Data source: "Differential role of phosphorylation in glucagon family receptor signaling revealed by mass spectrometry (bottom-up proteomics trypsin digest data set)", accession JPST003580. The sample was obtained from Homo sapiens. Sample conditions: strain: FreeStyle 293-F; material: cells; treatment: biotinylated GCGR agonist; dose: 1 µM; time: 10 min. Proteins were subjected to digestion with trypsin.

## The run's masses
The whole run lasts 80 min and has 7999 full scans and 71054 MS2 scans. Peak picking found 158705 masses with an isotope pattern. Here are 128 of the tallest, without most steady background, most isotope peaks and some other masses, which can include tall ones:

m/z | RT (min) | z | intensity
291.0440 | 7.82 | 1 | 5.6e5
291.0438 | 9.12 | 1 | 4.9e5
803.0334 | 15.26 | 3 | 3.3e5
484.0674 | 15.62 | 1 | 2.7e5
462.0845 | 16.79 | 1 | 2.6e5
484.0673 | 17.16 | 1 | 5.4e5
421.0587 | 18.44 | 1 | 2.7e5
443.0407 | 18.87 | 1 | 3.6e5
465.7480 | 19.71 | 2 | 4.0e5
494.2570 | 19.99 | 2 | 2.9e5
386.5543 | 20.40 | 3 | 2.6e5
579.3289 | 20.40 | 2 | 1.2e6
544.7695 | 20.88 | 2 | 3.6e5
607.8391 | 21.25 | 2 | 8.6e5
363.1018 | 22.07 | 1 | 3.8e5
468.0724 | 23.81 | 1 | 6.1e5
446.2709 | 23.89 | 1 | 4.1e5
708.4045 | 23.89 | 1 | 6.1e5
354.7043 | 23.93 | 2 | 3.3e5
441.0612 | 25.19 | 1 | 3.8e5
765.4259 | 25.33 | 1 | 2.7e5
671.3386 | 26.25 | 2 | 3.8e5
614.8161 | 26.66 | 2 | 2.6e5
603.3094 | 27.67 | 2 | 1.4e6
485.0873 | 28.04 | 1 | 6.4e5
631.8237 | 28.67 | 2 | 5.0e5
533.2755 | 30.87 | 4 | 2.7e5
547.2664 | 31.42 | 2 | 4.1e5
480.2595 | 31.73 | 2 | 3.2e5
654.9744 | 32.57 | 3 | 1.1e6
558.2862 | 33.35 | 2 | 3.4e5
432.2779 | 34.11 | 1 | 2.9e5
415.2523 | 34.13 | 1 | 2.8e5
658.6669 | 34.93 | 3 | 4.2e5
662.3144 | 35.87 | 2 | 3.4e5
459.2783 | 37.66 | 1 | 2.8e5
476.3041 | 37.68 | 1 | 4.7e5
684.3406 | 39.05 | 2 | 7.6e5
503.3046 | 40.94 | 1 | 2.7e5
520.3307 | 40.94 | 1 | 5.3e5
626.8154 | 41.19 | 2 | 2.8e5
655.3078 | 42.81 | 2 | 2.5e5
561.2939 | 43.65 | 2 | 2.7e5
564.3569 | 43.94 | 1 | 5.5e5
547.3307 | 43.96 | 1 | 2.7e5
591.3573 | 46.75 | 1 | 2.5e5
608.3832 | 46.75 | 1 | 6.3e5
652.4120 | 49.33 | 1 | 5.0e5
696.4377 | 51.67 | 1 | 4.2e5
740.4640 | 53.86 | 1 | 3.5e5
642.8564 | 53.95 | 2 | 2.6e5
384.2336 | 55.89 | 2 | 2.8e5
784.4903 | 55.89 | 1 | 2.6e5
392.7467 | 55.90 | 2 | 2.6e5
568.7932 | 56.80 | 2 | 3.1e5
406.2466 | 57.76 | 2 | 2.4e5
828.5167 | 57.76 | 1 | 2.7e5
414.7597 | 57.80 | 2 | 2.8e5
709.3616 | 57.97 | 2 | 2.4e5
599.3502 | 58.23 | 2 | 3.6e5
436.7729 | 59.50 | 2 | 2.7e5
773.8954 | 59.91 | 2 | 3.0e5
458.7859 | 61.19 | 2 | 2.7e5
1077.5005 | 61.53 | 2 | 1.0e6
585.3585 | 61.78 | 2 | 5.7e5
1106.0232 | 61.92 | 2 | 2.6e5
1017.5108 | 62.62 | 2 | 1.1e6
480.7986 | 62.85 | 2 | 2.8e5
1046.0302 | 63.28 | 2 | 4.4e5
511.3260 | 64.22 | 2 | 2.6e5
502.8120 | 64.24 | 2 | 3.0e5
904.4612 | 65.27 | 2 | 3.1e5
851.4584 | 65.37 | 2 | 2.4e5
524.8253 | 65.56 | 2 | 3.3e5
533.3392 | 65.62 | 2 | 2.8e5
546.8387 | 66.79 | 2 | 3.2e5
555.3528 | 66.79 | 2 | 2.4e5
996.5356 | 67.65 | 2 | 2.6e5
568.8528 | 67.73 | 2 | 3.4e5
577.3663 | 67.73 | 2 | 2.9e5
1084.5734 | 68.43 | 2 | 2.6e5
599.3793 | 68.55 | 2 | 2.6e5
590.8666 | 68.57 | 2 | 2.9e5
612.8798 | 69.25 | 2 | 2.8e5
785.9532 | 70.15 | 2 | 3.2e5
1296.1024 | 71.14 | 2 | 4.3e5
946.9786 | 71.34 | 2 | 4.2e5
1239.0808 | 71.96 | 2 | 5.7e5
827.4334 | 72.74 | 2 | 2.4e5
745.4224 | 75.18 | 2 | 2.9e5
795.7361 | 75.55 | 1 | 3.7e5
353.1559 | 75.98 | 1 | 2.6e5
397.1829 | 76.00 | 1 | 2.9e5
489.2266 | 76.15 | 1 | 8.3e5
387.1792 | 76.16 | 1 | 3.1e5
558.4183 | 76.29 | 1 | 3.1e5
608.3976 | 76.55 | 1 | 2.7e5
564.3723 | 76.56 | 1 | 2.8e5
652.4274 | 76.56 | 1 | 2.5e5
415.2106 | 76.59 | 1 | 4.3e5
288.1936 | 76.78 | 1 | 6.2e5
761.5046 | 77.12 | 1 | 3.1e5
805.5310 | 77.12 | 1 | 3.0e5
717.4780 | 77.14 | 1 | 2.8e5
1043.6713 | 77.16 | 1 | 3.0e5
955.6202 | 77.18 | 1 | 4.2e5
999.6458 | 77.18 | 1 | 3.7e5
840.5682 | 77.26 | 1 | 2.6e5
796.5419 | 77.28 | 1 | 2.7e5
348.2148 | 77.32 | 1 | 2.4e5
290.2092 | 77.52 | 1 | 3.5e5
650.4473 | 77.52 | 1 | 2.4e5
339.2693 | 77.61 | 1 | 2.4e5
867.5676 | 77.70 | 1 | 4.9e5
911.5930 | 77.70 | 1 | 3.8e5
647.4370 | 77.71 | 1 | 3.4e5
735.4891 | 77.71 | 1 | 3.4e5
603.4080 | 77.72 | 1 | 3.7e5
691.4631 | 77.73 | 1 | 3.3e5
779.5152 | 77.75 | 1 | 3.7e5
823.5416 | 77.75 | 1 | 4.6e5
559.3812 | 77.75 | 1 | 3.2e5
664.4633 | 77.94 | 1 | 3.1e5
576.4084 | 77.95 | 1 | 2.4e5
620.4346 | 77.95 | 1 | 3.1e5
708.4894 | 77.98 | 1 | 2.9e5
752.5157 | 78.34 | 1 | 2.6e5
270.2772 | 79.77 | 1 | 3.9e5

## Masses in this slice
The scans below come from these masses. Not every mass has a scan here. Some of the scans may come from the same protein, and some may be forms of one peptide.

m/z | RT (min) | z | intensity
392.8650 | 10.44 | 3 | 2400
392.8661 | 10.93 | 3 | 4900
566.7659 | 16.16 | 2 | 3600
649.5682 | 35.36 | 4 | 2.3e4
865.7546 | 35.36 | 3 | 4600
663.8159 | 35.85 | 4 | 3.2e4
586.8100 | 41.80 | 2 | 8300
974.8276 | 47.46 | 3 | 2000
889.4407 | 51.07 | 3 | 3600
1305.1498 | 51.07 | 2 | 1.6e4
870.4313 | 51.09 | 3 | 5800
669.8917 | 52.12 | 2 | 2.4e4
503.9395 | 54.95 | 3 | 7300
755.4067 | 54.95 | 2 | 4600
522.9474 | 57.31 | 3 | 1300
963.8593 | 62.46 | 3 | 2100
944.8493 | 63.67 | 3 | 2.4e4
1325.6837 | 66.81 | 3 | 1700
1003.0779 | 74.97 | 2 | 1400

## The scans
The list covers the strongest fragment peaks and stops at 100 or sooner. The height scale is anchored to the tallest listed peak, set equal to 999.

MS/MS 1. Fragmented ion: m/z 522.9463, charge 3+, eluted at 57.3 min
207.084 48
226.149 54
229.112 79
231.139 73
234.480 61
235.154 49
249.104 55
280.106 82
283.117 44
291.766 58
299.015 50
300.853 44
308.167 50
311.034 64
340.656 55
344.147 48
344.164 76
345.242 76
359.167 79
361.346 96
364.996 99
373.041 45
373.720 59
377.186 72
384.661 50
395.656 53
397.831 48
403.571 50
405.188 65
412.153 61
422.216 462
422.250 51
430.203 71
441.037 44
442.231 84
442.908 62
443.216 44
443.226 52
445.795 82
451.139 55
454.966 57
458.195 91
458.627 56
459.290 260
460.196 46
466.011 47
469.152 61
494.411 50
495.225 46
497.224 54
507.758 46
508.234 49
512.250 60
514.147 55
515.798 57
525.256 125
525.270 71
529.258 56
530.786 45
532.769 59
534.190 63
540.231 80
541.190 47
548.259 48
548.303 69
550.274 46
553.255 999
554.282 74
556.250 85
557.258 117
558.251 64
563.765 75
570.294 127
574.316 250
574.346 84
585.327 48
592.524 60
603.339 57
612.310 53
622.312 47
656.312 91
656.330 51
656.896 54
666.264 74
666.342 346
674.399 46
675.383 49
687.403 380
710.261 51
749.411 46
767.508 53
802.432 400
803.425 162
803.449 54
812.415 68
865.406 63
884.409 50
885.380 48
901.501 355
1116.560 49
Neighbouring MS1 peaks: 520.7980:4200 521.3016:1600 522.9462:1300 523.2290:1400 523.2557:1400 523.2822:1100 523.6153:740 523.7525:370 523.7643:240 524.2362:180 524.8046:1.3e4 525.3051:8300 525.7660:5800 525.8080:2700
Peptide: [Carbamidomethyl]-LHNMIVDLDNVVK
Confidence: likely
Assigned peaks: {"459.290": "y4", "574.316": "y5", "687.403": "y6", "802.432": "y7", "901.501": "y8", "308.167": "b2", "422.216": "b3", "553.255": "b4", "666.342": "b5", "405.188": "b3-NH3", "344.147": "DLD internal", "442.231": "LDNV internal", "443.216": "VDLD internal"}

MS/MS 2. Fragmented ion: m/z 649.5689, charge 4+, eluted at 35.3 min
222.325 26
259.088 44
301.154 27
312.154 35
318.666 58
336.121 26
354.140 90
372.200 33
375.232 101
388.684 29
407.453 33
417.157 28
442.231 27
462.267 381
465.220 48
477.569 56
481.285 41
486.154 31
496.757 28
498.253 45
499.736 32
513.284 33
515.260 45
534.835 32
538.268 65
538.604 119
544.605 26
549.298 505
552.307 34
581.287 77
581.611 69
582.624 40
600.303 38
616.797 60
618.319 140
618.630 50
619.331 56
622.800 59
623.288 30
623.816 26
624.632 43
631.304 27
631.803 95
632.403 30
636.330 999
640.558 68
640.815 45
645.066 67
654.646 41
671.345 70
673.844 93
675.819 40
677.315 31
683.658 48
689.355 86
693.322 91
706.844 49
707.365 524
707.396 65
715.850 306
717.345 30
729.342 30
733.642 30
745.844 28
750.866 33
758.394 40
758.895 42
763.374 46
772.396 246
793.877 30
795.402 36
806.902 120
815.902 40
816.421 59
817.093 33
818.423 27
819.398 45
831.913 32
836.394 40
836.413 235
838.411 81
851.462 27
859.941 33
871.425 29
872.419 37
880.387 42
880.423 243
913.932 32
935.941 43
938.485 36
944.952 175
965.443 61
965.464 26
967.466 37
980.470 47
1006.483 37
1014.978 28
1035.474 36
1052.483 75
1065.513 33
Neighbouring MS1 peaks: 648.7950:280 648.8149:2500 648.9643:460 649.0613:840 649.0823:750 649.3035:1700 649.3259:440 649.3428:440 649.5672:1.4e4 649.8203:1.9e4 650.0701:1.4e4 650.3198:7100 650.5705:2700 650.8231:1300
Peptide: TDHPEIGEGKPTPALSEEASSSSIR
Confidence: near certain
Assigned peaks: {"375.232": "y3", "462.267": "y4", "549.298": "y5", "636.330": "y6", "318.666": "y6++", "707.365": "y7", "836.413": "y8", "965.464": "y9", "1052.483": "y10", "354.140": "b3", "693.322": "b6", "581.287": "b11++", "631.803": "b12++", "715.850": "b14++", "477.569": "b14+++", "772.396": "b15++", "515.260": "b15+++", "815.902": "b16++", "880.423": "b17++", "944.952": "b18++", "980.470": "b19++", "618.319": "y6-H2O", "689.355": "y7-H2O", "819.398": "y8-NH3", "1035.474": "y10-NH3", "622.800": "b12-H2O++", "623.288": "b12-NH3++", "706.844": "b14-H2O++", "763.374": "b15-H2O++", "806.902": "b16-H2O++", "871.425": "b17-H2O++", "935.941": "b18-H2O++", "1014.978": "b20-H2O++", "645.066": "precursor-H2O++++", "498.253": "PALSE internal"}

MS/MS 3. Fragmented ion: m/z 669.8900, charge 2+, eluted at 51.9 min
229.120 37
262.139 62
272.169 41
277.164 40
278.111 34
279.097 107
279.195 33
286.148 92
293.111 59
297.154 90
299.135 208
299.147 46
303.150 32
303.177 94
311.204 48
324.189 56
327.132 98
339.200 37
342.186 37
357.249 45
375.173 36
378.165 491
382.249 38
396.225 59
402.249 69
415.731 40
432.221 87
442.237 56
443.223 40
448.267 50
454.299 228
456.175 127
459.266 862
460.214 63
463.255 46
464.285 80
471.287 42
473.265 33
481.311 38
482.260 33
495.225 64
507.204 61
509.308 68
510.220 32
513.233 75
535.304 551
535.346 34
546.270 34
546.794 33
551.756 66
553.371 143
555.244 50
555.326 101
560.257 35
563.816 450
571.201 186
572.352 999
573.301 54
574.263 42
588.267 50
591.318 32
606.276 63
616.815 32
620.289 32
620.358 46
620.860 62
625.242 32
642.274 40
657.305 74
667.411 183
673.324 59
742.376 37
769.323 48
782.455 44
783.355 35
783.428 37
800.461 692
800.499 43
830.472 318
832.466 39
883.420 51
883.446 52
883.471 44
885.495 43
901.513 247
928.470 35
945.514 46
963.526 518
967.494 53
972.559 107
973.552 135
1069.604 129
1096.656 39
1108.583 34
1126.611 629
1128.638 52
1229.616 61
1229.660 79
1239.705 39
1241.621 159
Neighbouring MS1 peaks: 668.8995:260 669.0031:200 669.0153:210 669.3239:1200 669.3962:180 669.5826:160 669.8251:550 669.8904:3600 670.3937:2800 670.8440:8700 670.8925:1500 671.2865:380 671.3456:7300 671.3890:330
Peptide: VLGPAAYNVPLPK
Confidence: near certain
Assigned peaks: {"357.249": "y3", "454.299": "y4", "553.371": "y5", "667.411": "y6", "830.472": "y7", "901.513": "y8", "972.559": "y9", "1069.604": "y10", "535.304": "y10++", "563.816": "y11++", "1239.705": "y12", "620.358": "y12++", "509.308": "b6", "481.311": "a6", "297.154": "GPAA internal", "339.200": "LGPA internal", "620.860": "y12++ 13C"}

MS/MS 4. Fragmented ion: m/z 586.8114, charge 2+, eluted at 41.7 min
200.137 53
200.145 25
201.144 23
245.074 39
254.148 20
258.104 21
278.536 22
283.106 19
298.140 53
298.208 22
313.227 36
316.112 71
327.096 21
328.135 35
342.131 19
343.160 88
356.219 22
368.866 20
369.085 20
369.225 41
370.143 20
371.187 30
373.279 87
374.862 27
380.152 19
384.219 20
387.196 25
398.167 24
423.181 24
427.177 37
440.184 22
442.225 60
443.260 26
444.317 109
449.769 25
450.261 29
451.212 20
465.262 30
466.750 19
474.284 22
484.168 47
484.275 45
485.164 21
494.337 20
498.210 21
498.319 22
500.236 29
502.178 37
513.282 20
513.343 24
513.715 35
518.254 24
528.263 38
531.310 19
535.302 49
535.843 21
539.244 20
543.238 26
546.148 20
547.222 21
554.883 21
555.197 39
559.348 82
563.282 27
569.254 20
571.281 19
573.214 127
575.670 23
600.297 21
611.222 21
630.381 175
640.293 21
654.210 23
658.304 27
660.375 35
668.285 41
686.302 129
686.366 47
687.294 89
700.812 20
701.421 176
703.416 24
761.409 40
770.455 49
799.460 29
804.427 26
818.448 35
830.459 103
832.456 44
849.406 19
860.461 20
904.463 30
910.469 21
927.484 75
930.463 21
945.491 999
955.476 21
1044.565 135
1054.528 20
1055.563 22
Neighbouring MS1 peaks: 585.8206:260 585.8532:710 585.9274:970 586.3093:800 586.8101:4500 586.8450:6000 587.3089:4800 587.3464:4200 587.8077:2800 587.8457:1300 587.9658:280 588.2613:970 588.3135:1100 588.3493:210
Peptide: [Carbamidomethyl]-AVDEAADALLK
Confidence: very likely
Assigned peaks: {"373.279": "y3", "444.317": "y4", "559.348": "y5", "630.381": "y6", "701.421": "y7", "830.459": "y8", "945.491": "y9", "1044.565": "y10", "343.160": "b3", "543.238": "b5", "927.484": "y9-H2O", "200.137": "a2", "316.112": "DEA internal"}

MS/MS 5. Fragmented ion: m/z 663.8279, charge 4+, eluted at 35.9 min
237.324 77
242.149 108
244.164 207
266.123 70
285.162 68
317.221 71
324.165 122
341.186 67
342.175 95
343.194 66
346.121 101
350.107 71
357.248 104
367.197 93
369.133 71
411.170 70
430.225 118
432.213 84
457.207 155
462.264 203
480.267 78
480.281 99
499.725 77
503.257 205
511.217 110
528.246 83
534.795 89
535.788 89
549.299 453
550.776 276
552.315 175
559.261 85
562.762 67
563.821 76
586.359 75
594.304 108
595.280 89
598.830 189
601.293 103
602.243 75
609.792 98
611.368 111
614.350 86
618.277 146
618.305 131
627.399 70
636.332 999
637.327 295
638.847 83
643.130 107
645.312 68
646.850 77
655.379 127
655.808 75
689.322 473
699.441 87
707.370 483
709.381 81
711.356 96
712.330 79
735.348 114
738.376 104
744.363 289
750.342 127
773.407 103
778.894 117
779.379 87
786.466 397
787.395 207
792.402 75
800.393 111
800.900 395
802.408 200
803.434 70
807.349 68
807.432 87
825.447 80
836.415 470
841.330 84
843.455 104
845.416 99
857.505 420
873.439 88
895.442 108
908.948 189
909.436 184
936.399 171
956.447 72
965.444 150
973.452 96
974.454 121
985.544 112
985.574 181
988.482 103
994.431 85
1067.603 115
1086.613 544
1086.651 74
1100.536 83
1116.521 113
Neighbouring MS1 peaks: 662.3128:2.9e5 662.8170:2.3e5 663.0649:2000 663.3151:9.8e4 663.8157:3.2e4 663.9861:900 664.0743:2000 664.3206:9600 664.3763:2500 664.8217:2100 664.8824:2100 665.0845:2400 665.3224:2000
Peptide: TDH[Carbamidomethyl]PEIGEGKPTPALSEEASSSSIR
Confidence: long shot
Other possibilities: [Carbamidomethyl]-TDHPEIGEGKPTPALSEEASSSSIR (long shot); TD[Carbamidomethyl]HPEIGEGKPTPALSEEASSSSIR (long shot)
These differ only in where the modification sits.
Assigned peaks under the best match: {"462.264": "y4", "549.299": "y5", "636.332": "y6", "707.370": "y7", "836.415": "y8", "965.444": "y9", "411.170": "b3", "750.342": "b6", "807.349": "b7", "936.399": "b8", "609.792": "b11++", "744.363": "b14++", "800.900": "b15++", "908.948": "b17++", "973.452": "b18++", "735.348": "b14-H2O++", "792.402": "b15-NH3++", "367.197": "PTPA internal", "480.281": "PTPAL internal"}

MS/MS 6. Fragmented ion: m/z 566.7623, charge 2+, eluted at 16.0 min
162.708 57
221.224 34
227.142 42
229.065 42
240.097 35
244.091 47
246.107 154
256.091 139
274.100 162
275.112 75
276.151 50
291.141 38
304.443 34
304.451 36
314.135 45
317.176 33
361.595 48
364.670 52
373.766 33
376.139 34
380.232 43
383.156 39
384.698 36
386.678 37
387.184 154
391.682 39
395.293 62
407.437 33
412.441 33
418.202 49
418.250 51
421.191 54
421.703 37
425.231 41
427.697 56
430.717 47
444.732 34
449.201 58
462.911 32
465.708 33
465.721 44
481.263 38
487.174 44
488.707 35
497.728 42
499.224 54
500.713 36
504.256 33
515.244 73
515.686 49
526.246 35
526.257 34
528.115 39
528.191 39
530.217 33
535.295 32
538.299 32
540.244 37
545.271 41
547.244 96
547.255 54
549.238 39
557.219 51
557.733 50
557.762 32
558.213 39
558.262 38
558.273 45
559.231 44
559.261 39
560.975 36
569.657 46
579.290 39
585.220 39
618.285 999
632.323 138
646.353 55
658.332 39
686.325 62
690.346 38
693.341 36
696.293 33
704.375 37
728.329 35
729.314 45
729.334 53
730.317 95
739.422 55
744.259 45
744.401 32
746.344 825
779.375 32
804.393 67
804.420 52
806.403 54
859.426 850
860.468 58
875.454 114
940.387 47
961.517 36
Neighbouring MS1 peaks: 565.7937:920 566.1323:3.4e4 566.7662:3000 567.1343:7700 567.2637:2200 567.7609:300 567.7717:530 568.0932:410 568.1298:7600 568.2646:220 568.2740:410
Peptide: [Carbamidomethyl]-SEIQAEQDR
Confidence: likely
Assigned peaks: {"418.202": "y3", "547.244": "y4", "618.285": "y5", "746.344": "y6", "859.426": "y7", "274.100": "b2", "387.184": "b3", "515.244": "b4", "530.217": "y4-NH3", "728.329": "y6-H2O", "729.314": "y6-NH3", "364.670": "y6-H2O++", "421.703": "y7-NH3++", "256.091": "b2-H2O", "940.387": "b8-H2O", "246.107": "a2", "557.762": "precursor-H2O++", "558.262": "precursor-NH3++", "244.091": "QD internal"}

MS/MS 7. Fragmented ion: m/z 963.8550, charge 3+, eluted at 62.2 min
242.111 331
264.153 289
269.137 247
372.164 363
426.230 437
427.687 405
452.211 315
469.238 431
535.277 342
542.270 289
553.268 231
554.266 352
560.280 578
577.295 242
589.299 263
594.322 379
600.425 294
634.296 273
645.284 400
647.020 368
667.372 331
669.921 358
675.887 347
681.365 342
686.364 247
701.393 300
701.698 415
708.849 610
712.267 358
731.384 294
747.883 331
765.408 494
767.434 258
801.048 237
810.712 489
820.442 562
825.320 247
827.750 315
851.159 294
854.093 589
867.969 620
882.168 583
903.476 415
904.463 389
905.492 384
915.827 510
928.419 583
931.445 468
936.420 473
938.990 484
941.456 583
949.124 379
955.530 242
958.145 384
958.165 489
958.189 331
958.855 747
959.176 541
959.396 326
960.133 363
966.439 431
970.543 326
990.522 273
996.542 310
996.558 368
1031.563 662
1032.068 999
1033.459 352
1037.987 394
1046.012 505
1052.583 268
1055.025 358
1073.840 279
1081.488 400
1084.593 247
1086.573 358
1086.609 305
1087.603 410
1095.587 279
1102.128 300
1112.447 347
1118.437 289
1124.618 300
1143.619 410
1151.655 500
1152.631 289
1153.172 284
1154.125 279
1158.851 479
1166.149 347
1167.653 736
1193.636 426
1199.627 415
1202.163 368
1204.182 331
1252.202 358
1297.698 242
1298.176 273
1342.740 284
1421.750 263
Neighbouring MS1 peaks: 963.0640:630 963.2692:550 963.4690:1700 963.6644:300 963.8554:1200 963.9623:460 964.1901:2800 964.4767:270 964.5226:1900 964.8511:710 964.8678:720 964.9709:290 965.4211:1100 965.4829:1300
Peptide: QTASVTLQAIAAQNAAVQAVNAH[Carbamidomethyl]SNILK
Confidence: long shot
Assigned peaks: {"1052.583": "y9", "675.887": "y12++", "867.969": "y16++", "903.476": "y17++", "938.990": "y18++", "1151.655": "y22++", "1202.163": "y23++", "701.393": "b7", "1084.593": "b11", "667.372": "y12-NH3++", "1086.573": "y21-NH3++", "1193.636": "y23-NH3++", "469.238": "b5-H2O", "996.542": "b10-NH3", "958.189": "precursor-NH3+++"}

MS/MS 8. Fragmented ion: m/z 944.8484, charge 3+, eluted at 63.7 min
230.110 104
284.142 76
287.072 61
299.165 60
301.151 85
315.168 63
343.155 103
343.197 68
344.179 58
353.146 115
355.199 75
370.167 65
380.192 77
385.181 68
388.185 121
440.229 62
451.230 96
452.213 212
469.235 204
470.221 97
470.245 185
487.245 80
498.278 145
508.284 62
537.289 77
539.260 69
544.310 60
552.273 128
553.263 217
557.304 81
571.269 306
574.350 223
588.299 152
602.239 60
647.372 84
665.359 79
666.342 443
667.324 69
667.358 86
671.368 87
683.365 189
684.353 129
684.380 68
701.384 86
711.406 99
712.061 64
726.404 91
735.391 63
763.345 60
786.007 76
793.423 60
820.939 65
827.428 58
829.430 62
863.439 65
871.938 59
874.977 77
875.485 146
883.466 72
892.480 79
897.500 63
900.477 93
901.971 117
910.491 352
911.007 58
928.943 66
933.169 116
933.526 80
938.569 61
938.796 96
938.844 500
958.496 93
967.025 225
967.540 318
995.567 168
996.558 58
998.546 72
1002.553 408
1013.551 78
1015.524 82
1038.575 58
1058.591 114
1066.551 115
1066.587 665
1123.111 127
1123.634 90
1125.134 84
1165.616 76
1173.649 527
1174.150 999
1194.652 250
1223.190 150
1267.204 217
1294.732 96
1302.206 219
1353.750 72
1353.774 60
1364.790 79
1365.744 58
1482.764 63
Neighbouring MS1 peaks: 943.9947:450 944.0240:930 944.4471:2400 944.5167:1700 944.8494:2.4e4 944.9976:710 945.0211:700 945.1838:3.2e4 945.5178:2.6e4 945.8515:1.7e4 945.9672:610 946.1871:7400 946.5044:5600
Peptide: QTASVTLQAIAAQNAAVQAVNAHSNILK
Confidence: near certain
Assigned peaks: {"574.350": "y5", "711.406": "y6", "995.567": "y9", "498.278": "y9++", "1066.587": "y10", "1194.652": "y11", "647.372": "y12++", "1364.790": "y13", "874.977": "y17++", "910.491": "y18++", "967.025": "y19++", "1002.553": "y20++", "1123.111": "y22++", "1173.649": "y23++", "1223.190": "y24++", "1302.206": "y26++", "230.110": "b2", "301.151": "b3", "388.185": "b4", "487.245": "b5", "588.299": "b6", "701.384": "b7", "829.430": "b8", "900.477": "b9", "1013.551": "b10", "440.229": "y8-NH3++", "901.971": "y18-NH3++", "370.167": "b4-H2O", "469.235": "b5-H2O", "470.221": "b5-NH3", "571.269": "b6-NH3", "683.365": "b7-H2O", "684.353": "b7-NH3", "883.466": "b9-NH3", "938.844": "precursor-H2O+++", "315.168": "SNI internal", "343.197": "TLQ internal", "385.181": "AAQN internal", "875.485": "y17++ 13C", "1174.150": "y23++ 13C"}

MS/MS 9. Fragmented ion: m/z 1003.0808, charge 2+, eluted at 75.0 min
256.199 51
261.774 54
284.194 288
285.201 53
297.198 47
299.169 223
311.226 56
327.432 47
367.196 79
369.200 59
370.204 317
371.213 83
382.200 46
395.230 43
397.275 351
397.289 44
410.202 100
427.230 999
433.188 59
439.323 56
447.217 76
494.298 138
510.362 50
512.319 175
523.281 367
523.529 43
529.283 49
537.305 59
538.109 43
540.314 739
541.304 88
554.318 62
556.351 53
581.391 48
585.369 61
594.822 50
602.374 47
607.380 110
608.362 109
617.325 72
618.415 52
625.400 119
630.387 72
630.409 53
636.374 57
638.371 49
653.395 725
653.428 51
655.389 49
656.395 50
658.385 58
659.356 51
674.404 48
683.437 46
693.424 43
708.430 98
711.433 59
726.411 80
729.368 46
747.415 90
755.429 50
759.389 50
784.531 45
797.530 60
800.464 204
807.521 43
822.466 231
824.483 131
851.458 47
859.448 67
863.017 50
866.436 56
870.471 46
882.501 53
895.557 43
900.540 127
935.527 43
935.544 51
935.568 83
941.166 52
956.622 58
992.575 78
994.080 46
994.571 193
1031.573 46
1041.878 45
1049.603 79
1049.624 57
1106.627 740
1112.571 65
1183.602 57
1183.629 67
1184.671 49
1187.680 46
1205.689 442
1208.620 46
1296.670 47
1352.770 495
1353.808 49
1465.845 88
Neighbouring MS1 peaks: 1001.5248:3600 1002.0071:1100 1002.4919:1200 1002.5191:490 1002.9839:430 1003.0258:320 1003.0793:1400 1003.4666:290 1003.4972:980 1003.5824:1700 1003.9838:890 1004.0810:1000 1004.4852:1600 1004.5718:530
Peptide: [Carbamidomethyl]-IAGAGLLFVGGGIGGTILYAK
Confidence: likely
Assigned peaks: {"494.298": "y4", "607.380": "y5", "708.430": "y6", "822.466": "y8", "935.568": "y9", "992.575": "y10", "1049.603": "y11", "1106.627": "y12", "1205.689": "y13", "1352.770": "y14", "1465.845": "y15", "882.501": "y19++", "299.169": "b3", "370.204": "b4", "427.230": "b5", "540.314": "b6", "653.395": "b7", "800.464": "b8", "1031.573": "y11-H2O", "1187.680": "y13-H2O", "512.319": "a6", "625.400": "a7", "994.080": "precursor-H2O++", "994.571": "precursor-NH3++", "284.194": "GLL internal"}

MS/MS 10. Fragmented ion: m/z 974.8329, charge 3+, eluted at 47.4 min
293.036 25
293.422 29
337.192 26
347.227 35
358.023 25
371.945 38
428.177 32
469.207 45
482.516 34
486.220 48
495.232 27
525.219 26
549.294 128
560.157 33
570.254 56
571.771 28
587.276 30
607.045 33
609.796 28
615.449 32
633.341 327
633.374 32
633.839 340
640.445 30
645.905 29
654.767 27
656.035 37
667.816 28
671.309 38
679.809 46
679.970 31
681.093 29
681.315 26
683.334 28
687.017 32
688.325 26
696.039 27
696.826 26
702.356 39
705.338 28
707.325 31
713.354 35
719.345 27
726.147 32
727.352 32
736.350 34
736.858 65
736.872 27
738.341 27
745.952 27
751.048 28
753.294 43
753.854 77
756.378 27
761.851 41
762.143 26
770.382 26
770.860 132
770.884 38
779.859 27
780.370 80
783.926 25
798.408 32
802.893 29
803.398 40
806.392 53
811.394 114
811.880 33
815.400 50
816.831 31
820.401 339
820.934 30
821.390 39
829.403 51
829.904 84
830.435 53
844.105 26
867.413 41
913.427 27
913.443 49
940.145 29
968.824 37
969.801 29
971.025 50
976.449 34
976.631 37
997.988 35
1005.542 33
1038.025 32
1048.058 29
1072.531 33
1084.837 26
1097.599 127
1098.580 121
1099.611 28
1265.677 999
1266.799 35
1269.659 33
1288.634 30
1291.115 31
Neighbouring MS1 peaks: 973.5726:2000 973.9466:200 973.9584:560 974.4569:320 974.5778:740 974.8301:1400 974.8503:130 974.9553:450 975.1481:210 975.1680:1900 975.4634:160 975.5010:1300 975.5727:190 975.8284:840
Peptide: [Carbamidomethyl]-QKGDTPASATAGDTLSVPAPAVQPEESLK
Confidence: long shot
Assigned peaks: {"347.227": "y3", "702.356": "y6", "830.435": "y7", "1097.599": "y10", "549.294": "y10++", "1265.677": "y12", "633.341": "y12++", "1005.542": "y20++", "587.276": "b5", "913.443": "b9", "571.771": "b12++", "679.809": "b14++", "736.350": "b15++", "779.859": "b16++", "829.403": "b17++", "1288.634": "b26++", "469.207": "b4-NH3", "570.254": "b5-NH3", "738.341": "b7-NH3", "671.309": "b14-NH3++", "727.352": "b15-H2O++", "770.860": "b16-H2O++", "820.401": "b17-H2O++", "1038.025": "b22-H2O++", "968.824": "precursor-H2O+++", "633.839": "y12++ 13C", "829.904": "b17++ 13C"}

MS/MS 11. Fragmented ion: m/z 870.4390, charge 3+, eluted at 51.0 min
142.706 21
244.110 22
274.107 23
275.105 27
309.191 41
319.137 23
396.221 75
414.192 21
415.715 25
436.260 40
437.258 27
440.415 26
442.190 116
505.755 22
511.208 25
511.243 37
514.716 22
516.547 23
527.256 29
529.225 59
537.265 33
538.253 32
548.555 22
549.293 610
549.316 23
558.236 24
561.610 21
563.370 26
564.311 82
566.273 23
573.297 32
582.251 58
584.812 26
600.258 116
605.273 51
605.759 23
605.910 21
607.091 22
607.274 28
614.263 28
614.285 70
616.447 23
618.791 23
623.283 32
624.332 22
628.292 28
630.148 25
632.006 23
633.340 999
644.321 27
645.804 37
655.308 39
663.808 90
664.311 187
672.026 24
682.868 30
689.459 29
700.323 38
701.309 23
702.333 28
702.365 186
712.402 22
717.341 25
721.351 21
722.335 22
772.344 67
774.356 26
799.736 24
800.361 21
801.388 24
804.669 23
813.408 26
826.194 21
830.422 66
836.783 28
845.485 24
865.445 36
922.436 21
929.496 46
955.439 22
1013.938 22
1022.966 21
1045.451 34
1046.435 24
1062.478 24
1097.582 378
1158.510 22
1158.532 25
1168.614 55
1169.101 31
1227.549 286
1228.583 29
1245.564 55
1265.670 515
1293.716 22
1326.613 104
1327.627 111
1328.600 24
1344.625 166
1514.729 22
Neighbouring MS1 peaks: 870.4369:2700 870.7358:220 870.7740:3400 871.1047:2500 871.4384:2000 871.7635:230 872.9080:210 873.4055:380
Peptide: GDTPASATAGDTLSVPAPAVQPEESLK
Confidence: near certain
Assigned peaks: {"702.365": "y6", "830.422": "y7", "415.715": "y7++", "929.496": "y8", "1097.582": "y10", "549.293": "y10++", "1168.614": "y11", "584.812": "y11++", "1265.670": "y12", "633.340": "y12++", "682.868": "y13++", "274.107": "b3", "442.190": "b5", "529.225": "b6", "600.258": "b7", "701.309": "b8", "772.344": "b9", "1045.451": "b12", "1158.532": "b13", "1245.564": "b14", "1344.625": "b15", "813.408": "y7-NH3", "624.332": "y12-H2O++", "511.208": "b6-H2O", "582.251": "b7-H2O", "1227.549": "b14-H2O", "1326.613": "b15-H2O", "396.221": "PAVQ internal", "564.311": "PAPAVQ internal", "1327.627": "b15-H2O 13C"}

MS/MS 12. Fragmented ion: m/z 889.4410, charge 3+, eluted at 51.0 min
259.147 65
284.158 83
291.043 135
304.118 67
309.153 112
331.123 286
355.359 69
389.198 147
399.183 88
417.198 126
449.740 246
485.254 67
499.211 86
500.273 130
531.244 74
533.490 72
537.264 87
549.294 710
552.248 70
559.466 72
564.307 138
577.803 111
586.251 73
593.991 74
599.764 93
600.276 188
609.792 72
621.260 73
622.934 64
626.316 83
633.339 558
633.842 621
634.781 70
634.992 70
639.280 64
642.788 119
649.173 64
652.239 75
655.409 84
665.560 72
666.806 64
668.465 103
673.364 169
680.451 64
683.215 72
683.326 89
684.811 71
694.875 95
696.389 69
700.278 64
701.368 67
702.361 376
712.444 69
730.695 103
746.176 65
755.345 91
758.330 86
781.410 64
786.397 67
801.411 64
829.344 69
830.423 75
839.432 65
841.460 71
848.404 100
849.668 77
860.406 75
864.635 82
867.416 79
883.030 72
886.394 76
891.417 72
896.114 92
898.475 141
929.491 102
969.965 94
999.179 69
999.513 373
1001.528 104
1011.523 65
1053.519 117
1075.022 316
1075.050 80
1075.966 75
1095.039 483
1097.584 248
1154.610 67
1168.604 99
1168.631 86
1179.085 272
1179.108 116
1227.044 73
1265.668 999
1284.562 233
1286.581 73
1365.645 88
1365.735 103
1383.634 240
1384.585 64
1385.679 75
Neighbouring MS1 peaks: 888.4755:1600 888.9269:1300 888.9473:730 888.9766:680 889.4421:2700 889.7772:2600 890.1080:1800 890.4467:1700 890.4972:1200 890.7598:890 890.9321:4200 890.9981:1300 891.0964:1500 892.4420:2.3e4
Peptide: [Carbamidomethyl]-GDTPASATAGDTLSVPAPAVQPEESLK
Confidence: long shot
Assigned peaks: {"702.361": "y6", "830.423": "y7", "929.491": "y8", "1097.584": "y10", "549.294": "y10++", "1168.631": "y11", "1265.668": "y12", "633.339": "y12++", "1168.604": "y24++", "331.123": "b3", "499.211": "b5", "586.251": "b6", "758.330": "b8", "886.394": "b10", "639.280": "b7-H2O", "1284.562": "b14-H2O", "1383.634": "b15-H2O", "284.158": "SVP internal", "417.198": "DTLS internal", "633.842": "y12++ 13C"}

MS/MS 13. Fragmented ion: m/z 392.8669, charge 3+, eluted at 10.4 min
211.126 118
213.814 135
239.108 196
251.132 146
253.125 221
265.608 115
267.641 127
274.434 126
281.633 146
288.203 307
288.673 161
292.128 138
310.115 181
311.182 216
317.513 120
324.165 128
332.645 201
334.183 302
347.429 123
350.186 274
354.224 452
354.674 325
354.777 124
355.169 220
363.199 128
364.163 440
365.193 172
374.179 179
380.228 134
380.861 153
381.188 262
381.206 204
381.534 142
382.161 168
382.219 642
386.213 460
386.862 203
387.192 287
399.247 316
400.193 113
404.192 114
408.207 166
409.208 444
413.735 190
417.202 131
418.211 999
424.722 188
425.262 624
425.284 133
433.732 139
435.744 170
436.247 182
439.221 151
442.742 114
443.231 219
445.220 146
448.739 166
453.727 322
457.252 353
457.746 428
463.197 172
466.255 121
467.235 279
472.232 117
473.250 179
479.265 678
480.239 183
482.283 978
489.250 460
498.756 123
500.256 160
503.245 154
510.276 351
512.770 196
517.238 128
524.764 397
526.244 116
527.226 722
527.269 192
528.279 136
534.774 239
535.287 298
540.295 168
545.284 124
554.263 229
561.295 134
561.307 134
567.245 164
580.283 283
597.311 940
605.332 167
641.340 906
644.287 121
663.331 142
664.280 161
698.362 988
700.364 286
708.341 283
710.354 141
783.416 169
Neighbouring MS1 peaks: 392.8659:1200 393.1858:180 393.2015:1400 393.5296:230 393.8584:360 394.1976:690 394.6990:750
Peptide: QAAAHTDH[Carbamidomethyl]LR
Confidence: toss-up
Other possibilities: QAAAHTD[Carbamidomethyl]HLR (long shot)
These differ only in where the modification sits.
Assigned peaks under the best match: {"288.203": "y2", "482.283": "y3", "597.311": "y4", "698.362": "y5", "418.211": "y6++", "453.727": "y7++", "489.250": "y8++", "524.764": "y9++", "580.283": "b6", "409.208": "y6-H2O++", "445.220": "y7-NH3++", "480.239": "y8-H2O++", "324.165": "b4-H2O", "386.862": "precursor-H2O+++", "387.192": "precursor-NH3+++", "381.188": "AAHT internal"}

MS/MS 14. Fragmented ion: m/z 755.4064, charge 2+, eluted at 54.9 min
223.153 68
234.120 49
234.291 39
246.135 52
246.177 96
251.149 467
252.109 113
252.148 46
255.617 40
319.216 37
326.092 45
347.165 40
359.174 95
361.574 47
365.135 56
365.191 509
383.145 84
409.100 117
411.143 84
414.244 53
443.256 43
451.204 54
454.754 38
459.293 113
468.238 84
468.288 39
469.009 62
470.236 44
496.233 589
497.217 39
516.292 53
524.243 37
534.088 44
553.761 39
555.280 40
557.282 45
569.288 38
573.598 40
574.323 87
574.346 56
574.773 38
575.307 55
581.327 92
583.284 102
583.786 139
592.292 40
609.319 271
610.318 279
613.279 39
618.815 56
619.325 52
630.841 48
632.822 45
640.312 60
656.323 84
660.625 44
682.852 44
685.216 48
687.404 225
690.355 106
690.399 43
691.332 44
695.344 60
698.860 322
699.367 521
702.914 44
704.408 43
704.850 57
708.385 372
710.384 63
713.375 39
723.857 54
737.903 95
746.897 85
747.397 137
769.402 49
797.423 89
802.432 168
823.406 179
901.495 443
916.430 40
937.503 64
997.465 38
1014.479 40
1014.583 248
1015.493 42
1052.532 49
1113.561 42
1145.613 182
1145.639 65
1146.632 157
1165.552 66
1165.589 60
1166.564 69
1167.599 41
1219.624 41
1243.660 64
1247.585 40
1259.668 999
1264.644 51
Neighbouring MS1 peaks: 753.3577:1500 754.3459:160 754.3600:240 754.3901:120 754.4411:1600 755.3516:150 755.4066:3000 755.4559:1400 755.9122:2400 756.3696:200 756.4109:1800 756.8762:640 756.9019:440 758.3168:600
Peptide: LHNMIVDLDNVVK
Confidence: near certain
Assigned peaks: {"246.177": "y2", "459.293": "y4", "574.323": "y5", "687.404": "y6", "802.432": "y7", "901.495": "y8", "1014.583": "y9", "1145.613": "y10", "1259.668": "y11", "698.860": "y12++", "251.149": "b2", "365.191": "b3", "496.233": "b4", "609.319": "b5", "708.385": "b6", "823.406": "b7", "1165.552": "b10", "583.284": "b10++", "1264.644": "b11", "632.822": "b11++", "690.355": "y12-NH3++", "592.292": "b5-NH3", "574.773": "b10-NH3++", "1247.585": "b11-NH3", "223.153": "a2", "468.238": "a4", "746.897": "precursor-NH3++", "252.109": "HN internal", "359.174": "NMI internal", "583.786": "b10++ 13C", "699.367": "y12++ 13C", "747.397": "precursor-NH3++ 13C", "1166.564": "b10 13C"}

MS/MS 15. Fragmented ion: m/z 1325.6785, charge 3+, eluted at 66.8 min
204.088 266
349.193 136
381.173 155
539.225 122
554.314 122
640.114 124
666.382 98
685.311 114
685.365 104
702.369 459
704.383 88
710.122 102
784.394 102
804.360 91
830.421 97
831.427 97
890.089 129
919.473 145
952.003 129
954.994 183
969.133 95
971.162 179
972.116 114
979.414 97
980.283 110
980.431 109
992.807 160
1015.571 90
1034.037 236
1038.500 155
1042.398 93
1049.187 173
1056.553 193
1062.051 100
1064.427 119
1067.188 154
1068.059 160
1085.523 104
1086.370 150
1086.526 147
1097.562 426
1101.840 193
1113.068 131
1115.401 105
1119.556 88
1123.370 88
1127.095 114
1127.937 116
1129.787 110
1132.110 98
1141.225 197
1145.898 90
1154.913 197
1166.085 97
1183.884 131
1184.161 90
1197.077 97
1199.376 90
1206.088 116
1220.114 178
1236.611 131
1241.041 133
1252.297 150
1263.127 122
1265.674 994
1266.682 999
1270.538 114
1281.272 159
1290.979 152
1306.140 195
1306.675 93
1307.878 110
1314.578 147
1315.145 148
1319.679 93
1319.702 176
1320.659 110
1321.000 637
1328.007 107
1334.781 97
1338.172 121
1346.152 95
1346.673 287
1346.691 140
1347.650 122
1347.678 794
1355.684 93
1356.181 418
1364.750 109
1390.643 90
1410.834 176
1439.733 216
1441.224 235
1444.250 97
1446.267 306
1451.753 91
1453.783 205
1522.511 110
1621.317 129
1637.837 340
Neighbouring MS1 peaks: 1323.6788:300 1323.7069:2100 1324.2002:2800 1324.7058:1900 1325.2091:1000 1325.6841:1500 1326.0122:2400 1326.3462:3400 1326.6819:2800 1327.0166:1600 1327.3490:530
Peptide: no reliable match

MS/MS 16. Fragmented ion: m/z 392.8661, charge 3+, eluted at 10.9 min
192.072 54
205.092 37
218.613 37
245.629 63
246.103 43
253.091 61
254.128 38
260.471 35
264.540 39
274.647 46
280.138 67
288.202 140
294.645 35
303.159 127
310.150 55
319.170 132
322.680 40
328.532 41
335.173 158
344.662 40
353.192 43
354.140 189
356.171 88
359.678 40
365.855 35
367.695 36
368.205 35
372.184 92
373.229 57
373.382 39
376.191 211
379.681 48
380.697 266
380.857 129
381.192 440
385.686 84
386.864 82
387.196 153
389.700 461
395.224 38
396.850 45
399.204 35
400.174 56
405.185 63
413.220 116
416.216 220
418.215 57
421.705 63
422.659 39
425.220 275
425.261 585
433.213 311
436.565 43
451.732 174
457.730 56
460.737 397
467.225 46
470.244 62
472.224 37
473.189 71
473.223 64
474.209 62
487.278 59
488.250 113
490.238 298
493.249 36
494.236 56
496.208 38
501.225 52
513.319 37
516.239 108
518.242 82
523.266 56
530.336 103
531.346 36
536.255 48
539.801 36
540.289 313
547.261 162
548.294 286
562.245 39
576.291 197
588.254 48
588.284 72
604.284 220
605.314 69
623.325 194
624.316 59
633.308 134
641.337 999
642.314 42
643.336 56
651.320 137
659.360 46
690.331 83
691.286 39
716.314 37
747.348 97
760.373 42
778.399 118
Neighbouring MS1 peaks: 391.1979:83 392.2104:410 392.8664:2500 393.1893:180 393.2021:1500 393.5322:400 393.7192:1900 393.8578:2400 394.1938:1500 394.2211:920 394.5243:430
Peptide: [Carbamidomethyl]-QAAAHTDHLR
Confidence: likely
Assigned peaks: {"288.202": "y2", "425.261": "y3", "540.289": "y4", "641.337": "y5", "778.399": "y6", "389.700": "y6++", "425.220": "y7++", "460.737": "y8++", "536.255": "b5", "523.266": "y4-NH3", "623.325": "y5-H2O", "380.697": "y6-H2O++", "416.216": "y7-H2O++", "451.732": "y8-H2O++", "310.150": "b3-H2O", "381.192": "b4-H2O", "518.242": "b5-H2O", "386.864": "precursor-H2O+++", "387.196": "precursor-NH3+++", "253.091": "DH internal", "280.138": "AAH internal", "354.140": "HTD internal", "467.225": "TDHL internal"}

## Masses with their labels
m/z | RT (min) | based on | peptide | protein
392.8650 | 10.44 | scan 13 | QAAAHTDH[Carbamidomethyl]LR (uncertain) | IMMT, if the peptide is right
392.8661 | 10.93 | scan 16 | [Carbamidomethyl]-QAAAHTDHLR (uncertain) | IMMT, if the peptide is right
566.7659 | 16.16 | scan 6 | [Carbamidomethyl]-SEIQAEQDR (uncertain) | IMMT, if the peptide is right
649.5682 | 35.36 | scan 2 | TDHPEIGEGKPTPALSEEASSSSIR | IMMT
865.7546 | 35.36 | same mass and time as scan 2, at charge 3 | TDHPEIGEGKPTPALSEEASSSSIR | IMMT
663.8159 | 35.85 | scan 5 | TDH[Carbamidomethyl]PEIGEGKPTPALSEEASSSSIR (only a guess) | IMMT, if the peptide is right
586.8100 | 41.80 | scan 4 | [Carbamidomethyl]-AVDEAADALLK | IMMT
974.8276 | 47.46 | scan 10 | [Carbamidomethyl]-QKGDTPASATAGDTLSVPAPAVQPEESLK (only a guess) | a variant or close relative of IMMT, if the peptide is right
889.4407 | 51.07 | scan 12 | [Carbamidomethyl]-GDTPASATAGDTLSVPAPAVQPEESLK (only a guess) | a variant or close relative of IMMT, if the peptide is right
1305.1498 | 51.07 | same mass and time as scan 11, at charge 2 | GDTPASATAGDTLSVPAPAVQPEESLK | a variant or close relative of IMMT
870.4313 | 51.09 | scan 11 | GDTPASATAGDTLSVPAPAVQPEESLK | a variant or close relative of IMMT
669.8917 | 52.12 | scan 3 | VLGPAAYNVPLPK | IMMT
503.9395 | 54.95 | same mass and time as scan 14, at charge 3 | LHNMIVDLDNVVK | IMMT
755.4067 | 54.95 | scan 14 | LHNMIVDLDNVVK | IMMT
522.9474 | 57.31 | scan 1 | [Carbamidomethyl]-LHNMIVDLDNVVK (uncertain) | IMMT, if the peptide is right
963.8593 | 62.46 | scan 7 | QTASVTLQAIAAQNAAVQAVNAH[Carbamidomethyl]SNILK (only a guess) | IMMT, if the peptide is right
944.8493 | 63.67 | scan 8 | QTASVTLQAIAAQNAAVQAVNAHSNILK | IMMT
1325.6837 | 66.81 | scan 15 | not assigned | -
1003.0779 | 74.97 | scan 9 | [Carbamidomethyl]-IAGAGLLFVGGGIGGTILYAK (uncertain) | IMMT, if the peptide is right

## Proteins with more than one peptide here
- Scans 2, 3, 4, 8, 11 and 14: 6 peptides of MICOS complex subunit MIC60 (IMMT, Q16891) or of its close relatives. Scans 1, 5, 6, 7, 9, 10, 12, 13 and 16 may belong here too.